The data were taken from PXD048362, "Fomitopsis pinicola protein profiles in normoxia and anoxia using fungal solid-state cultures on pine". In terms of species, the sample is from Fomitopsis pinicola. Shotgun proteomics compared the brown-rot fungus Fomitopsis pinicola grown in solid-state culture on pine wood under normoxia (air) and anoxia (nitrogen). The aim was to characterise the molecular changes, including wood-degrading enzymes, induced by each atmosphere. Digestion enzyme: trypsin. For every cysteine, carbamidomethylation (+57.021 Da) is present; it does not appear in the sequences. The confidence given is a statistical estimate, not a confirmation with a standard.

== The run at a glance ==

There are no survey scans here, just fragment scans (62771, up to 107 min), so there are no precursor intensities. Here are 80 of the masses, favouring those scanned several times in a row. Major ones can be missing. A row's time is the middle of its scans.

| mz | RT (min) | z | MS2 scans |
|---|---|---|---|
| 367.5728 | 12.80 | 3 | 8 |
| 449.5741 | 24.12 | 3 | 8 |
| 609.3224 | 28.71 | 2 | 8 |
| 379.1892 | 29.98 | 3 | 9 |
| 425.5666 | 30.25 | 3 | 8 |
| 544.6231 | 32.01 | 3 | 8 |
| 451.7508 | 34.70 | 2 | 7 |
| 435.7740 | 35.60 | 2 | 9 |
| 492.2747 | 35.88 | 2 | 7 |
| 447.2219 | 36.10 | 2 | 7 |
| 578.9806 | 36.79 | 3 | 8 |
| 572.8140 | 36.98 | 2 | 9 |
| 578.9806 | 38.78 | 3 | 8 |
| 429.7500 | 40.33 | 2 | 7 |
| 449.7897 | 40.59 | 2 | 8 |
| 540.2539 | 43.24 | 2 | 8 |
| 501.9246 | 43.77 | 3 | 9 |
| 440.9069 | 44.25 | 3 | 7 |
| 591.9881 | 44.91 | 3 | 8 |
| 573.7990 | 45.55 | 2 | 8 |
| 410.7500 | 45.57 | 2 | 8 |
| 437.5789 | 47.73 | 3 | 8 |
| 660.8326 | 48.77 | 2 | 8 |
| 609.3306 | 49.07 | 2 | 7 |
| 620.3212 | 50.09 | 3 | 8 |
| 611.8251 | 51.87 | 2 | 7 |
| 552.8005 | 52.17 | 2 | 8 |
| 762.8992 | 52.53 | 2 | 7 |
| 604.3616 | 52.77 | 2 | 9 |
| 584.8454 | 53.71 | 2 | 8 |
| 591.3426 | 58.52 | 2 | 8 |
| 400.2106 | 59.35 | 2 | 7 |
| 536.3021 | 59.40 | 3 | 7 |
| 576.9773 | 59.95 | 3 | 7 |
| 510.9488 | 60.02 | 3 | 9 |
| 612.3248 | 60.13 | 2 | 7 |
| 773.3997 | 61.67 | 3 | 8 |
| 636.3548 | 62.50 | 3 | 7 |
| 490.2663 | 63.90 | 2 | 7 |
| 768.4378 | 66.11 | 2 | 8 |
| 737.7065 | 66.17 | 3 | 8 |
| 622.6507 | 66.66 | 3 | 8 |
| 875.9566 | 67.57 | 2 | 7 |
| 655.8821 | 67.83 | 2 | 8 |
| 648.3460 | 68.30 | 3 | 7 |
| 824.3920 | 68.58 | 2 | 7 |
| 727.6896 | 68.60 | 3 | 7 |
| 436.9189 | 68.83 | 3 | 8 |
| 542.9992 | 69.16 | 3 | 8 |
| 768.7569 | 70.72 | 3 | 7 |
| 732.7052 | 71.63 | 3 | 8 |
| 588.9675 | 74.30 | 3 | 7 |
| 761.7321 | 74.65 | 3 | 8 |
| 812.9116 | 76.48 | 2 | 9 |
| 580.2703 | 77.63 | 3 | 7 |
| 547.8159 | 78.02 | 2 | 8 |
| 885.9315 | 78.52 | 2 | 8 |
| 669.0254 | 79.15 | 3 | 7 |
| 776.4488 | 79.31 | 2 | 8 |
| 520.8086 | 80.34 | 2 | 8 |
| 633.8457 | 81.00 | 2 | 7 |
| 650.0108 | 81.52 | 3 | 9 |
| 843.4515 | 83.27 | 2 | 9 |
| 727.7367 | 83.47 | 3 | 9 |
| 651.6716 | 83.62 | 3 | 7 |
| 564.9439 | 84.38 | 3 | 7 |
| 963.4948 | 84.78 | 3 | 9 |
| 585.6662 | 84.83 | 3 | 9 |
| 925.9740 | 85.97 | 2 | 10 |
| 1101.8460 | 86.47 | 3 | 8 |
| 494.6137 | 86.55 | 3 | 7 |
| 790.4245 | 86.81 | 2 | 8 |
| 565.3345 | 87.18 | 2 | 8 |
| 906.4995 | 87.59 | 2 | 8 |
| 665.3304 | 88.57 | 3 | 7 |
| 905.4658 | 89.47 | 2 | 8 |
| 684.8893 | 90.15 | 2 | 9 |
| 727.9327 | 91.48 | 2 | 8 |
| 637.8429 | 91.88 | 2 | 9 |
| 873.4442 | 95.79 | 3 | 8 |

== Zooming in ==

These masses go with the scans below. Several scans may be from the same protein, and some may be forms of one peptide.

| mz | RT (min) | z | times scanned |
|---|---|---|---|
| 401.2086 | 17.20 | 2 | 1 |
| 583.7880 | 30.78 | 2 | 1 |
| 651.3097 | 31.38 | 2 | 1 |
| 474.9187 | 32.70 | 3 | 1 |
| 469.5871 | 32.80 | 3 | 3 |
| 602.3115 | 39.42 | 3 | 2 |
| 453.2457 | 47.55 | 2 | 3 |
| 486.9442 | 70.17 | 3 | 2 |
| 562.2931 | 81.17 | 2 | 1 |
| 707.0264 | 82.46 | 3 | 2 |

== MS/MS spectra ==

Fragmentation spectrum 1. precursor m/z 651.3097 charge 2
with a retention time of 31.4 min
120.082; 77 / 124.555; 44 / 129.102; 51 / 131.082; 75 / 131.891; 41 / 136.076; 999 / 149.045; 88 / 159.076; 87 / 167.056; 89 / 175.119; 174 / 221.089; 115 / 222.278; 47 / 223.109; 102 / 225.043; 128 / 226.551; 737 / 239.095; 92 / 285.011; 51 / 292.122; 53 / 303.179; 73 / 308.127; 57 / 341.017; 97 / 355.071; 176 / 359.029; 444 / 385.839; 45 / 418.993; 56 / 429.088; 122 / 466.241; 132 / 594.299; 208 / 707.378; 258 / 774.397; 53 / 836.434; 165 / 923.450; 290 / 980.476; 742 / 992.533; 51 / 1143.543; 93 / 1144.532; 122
Identified fragments: y1 (175.12), y2 (303.18), y3 (466.24), y4 (594.30), y5 (707.38), y6 (836.43), y7 (923.45), y8 (980.48), y9 (1143.54), b2 (159.08), a2 (131.08), Imm-Y (136.08)
ID: ASYGSELQYQR (99%)
Source protein: FAD dependent oxidoreductase domain-containing protein (FOMPIDRAFT_1030038, S8E7N8, Fomitopsis schrenkii)

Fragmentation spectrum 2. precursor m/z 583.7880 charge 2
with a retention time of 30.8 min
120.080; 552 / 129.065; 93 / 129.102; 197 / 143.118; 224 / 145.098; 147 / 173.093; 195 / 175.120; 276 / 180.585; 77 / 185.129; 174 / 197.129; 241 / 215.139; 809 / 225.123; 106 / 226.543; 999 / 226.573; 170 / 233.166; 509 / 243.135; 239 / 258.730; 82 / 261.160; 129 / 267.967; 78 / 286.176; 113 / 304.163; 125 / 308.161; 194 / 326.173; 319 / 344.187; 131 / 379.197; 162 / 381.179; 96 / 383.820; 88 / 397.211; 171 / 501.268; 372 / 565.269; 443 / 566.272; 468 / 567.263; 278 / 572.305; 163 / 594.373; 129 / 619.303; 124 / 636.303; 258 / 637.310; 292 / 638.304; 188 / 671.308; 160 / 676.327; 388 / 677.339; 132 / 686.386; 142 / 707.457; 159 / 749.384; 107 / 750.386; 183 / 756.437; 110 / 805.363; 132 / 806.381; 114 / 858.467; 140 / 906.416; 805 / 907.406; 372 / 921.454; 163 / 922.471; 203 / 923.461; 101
Identified fragments: y1 (175.12), y2 (304.16), y5 (619.30), y6 (676.33), y7 (805.36), y8 (906.42), b2 (261.16), a2 (233.17), Imm-F (120.08)
ID: FITEGSVEER (99%)
Source protein: DNA helicase (FOMPIDRAFT_161571, S8FCY6, Fomitopsis schrenkii)

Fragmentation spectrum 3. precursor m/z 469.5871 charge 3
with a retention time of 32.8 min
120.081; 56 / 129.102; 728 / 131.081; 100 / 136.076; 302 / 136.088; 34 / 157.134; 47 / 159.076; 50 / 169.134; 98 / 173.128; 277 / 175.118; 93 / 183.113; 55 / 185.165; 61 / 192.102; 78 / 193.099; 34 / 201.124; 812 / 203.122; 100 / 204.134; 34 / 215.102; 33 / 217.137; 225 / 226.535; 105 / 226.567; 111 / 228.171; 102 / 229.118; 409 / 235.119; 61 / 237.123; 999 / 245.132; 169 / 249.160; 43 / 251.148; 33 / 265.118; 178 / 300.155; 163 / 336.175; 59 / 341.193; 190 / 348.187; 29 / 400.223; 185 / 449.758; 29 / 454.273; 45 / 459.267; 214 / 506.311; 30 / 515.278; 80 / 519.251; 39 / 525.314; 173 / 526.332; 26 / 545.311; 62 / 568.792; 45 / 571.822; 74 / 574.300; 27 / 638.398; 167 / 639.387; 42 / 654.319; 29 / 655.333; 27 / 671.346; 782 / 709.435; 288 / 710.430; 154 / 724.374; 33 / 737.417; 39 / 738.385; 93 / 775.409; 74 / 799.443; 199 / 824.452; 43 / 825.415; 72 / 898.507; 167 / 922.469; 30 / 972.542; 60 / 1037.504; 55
Identified fragments: y1 (175.12), y4 (459.27), y5 (574.30), y6 (671.35), y6++ (336.18), y7 (799.44), y7++ (400.22), y8 (898.51), y8++ (449.76), y9++ (515.28), y10++ (571.82), b2 (265.12), y6-NH3 (654.32), a2 (237.12), Imm-Y (136.08)
ID: TYIMVKPDGVQR (99%)
Source protein: Nucleoside diphosphate kinase (FOMPIDRAFT_1021070, S8ESH9, Fomitopsis schrenkii)
Another precursor seems to contribute: DLALAIHGK [z=2] - y2 (204.13), b2 (229.12), b3 (300.16), y3 (341.19), y4 (454.27), y5 (525.31), y6 (638.40), y7 (709.44)

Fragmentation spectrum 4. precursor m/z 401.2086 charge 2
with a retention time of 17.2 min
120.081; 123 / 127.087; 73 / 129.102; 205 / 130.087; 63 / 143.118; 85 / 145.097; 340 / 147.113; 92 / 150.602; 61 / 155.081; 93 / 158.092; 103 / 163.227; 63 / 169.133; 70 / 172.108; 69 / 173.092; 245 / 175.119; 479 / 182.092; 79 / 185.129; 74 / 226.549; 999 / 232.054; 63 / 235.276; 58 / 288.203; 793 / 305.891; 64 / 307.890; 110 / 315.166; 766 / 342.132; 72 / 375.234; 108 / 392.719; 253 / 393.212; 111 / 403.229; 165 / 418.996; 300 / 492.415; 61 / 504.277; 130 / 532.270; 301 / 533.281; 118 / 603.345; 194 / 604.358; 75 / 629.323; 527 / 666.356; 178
Identified fragments: y1 (175.12), y2 (288.20), y3 (403.23), y4 (532.27), y5 (629.32), y5++ (315.17), b2 (173.09), y1-NH3 (158.09), b2-H2O (155.08), a2 (145.10), int(PED) (342.13)
ID: ATPEDLR (90%)
Source protein: FAD dependent oxidoreductase domain-containing protein (FOMPIDRAFT_1030038, S8E7N8, Fomitopsis schrenkii)

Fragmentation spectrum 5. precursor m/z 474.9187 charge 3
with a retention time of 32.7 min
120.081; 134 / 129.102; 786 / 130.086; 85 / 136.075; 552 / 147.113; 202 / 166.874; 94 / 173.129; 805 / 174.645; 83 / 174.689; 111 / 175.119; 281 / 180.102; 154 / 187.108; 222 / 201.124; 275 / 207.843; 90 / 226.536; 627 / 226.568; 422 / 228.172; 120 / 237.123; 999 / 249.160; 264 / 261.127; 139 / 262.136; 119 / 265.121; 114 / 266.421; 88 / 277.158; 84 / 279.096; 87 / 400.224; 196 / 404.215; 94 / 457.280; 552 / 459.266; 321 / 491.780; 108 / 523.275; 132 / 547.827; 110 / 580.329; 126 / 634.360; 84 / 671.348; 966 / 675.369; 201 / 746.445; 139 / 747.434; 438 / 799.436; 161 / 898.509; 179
Relative to scan 3, the neutral mass is about 15.99 Da heavier. Shared peaks include scan 3's b2, y1, y4, y6, y7, y7++ and y8. Moved by the same mass, divided by the ion's charge: scan 3's y9++ to 523.28.
Identified fragments: y1 (175.12), y4 (459.27), y6 (671.35), y7 (799.44), y7++ (400.22), y8 (898.51), y9++ (523.28), b2 (265.12), a2 (237.12), Imm-Y (136.08)
ID: TYIM(+15.99)VKPDGVQR (99%)
Source protein: Nucleoside diphosphate kinase (FOMPIDRAFT_1021070, S8ESH9, Fomitopsis schrenkii)

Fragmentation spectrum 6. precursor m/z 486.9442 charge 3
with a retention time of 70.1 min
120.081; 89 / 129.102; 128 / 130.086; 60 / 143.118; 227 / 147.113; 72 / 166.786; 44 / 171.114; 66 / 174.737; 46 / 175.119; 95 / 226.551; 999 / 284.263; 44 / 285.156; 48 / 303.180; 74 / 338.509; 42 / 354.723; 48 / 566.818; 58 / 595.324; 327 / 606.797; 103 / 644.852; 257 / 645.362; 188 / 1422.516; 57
Identified fragments: y1 (175.12), y2 (303.18), y9++ (566.82), y10++ (595.32), y11++ (644.85), b2 (171.11), a2 (143.12), int(GNI) (285.16), Imm-F (120.08)
ID: GLVGNIIGRFEQR (90%)
Source protein: Nucleoside diphosphate kinase (FOMPIDRAFT_1021070, S8ESH9, Fomitopsis schrenkii)

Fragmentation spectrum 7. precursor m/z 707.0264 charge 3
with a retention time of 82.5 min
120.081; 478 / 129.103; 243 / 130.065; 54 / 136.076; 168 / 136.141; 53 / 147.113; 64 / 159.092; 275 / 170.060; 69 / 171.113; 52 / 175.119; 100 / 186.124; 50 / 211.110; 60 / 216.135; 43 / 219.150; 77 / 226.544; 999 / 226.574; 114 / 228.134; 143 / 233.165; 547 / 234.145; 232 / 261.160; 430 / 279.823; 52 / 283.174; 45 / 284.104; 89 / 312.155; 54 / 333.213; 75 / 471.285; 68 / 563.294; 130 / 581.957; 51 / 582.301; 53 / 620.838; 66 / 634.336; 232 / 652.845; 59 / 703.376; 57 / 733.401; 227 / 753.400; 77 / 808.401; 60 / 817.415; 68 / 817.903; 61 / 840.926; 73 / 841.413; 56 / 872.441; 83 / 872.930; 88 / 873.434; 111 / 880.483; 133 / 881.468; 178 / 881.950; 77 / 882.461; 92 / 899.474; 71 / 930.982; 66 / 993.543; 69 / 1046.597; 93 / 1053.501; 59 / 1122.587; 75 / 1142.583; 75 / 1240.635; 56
Identified fragments: y1 (175.12), y5 (563.29), y6 (634.34), y7 (733.40), y8 (880.48), y9 (993.54), y10 (1122.59), b2-NH3 (284.10), int(PGK) (283.17), Imm-F (120.08), Imm-W (159.09)
ID: WNDELGPGKELFVASGMLR (90%)
Source protein: FAD dependent oxidoreductase domain-containing protein (FOMPIDRAFT_1030038, S8E7N8, Fomitopsis schrenkii)

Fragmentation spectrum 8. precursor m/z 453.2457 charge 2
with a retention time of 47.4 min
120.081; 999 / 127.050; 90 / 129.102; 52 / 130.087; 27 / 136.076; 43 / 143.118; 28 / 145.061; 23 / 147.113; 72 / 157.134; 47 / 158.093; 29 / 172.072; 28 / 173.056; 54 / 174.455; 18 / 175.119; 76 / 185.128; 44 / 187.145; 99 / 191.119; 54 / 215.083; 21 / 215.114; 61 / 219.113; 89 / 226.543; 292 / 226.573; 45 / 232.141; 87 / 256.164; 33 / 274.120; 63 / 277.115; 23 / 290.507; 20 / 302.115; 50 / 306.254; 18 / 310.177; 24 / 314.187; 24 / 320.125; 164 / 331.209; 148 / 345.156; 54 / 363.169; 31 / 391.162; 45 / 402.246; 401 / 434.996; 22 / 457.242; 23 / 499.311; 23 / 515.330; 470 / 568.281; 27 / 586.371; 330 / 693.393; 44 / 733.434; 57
Identified fragments: y1 (175.12), y2 (232.14), y3 (331.21), y4 (402.25), y5 (515.33), y6 (586.37), y7 (733.43), b2 (173.06), b3 (320.13), b4 (391.16), y1-NH3 (158.09), y2-NH3 (215.11), y3-NH3 (314.19), b3-H2O (302.12), a2 (145.06), a4 (363.17), int(AL-CO) (157.13), int(AL) (185.13), int(FA-CO) (191.12), int(FA) (219.11), int(ALA) (256.16), Imm-F (120.08)
ID: GDFALAVGR (99%)
Source protein: Nucleoside diphosphate kinase (FOMPIDRAFT_1021070, S8ESH9, Fomitopsis schrenkii)

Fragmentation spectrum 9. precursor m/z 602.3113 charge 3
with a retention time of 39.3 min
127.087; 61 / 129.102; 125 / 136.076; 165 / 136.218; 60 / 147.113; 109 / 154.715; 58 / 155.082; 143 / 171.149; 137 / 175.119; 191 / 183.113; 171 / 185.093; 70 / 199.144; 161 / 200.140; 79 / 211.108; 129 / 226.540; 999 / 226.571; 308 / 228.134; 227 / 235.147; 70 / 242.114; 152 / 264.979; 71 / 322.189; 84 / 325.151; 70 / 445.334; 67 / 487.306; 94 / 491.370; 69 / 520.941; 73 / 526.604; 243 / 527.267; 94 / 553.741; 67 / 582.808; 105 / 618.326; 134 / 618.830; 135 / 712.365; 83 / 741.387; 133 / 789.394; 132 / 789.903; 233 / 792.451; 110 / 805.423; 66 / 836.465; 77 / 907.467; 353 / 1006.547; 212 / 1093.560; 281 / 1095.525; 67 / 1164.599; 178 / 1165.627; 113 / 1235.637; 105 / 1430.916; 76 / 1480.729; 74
Identified fragments: y1 (175.12), y2 (322.19), y6 (792.45), y7 (907.47), y8 (1006.55), y9 (1093.56), y10 (1164.60), y10++ (582.81), y11 (1235.64), y11++ (618.33), y14 (1480.73), y15++ (789.39), y15+++ (526.60), b2 (228.13), b8 (712.37), b2-NH3 (211.11), a2 (200.14), int(PGS) (242.11), y11++ isotope (618.83), y15++ isotope (789.90)
ID: LNPGSTAASVDENKVFR (99%)
Source protein: FAD dependent oxidoreductase domain-containing protein (FOMPIDRAFT_1030038, S8E7N8, Fomitopsis schrenkii)

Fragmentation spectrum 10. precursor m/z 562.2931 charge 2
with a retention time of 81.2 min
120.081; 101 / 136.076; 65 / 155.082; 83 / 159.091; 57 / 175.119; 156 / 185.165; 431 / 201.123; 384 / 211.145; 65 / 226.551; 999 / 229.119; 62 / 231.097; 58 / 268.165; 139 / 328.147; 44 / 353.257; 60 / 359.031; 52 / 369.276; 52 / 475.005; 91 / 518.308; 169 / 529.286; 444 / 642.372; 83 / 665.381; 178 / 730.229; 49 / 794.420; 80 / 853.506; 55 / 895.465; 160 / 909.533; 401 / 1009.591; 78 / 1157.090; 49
Identified fragments: y1 (175.12), y4 (518.31), y5 (665.38), y6 (794.42), y7 (895.47), b2 (229.12), a2 (201.12), Imm-F (120.08)
ID: DITEFPVFR (99%)
Source protein: DNA helicase (FOMPIDRAFT_161571, S8FCY6, Fomitopsis schrenkii)

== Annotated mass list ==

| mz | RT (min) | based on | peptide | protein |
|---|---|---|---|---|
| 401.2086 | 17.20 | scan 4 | ATPEDLR | FAD dependent oxidoreductase domain-containing protein (S8E7N8) |
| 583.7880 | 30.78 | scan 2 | FITEGSVEER | DNA helicase (S8FCY6) |
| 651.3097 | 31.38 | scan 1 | ASYGSELQYQR | FAD dependent oxidoreductase domain-containing protein (S8E7N8) |
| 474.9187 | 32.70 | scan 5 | TYIM(+15.99)VKPDGVQR | Nucleoside diphosphate kinase (S8ESH9) |
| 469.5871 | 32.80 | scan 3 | TYIMVKPDGVQR | Nucleoside diphosphate kinase (S8ESH9) |
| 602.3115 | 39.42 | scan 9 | LNPGSTAASVDENKVFR | FAD dependent oxidoreductase domain-containing protein (S8E7N8) |
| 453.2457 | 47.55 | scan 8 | GDFALAVGR | Nucleoside diphosphate kinase (S8ESH9) |
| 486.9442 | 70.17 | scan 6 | GLVGNIIGRFEQR | Nucleoside diphosphate kinase (S8ESH9) |
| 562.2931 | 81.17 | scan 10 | DITEFPVFR | DNA helicase (S8FCY6) |
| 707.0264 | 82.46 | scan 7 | WNDELGPGKELFVASGMLR | FAD dependent oxidoreductase domain-containing protein (S8E7N8) |

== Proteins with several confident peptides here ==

- Scans 1, 4, 7 and 9: 4 peptides of FAD dependent oxidoreductase domain-containing protein (FOMPIDRAFT_1030038, S8E7N8, Fomitopsis schrenkii). These scans cover residues 49-76, 88-106 and 472-478 of its 488 residues.
- Scans 2 and 10: 2 peptides of DNA helicase (FOMPIDRAFT_161571, S8FCY6, Fomitopsis schrenkii). These scans cover residues 536-545 and 912-920 of its 1001 residues.
- Scans 3, 5, 6 and 8: 3 peptides of Nucleoside diphosphate kinase (FOMPIDRAFT_1021070, S8ESH9, Fomitopsis schrenkii). These scans cover residues 8-32 and 107-115 of its 152 residues.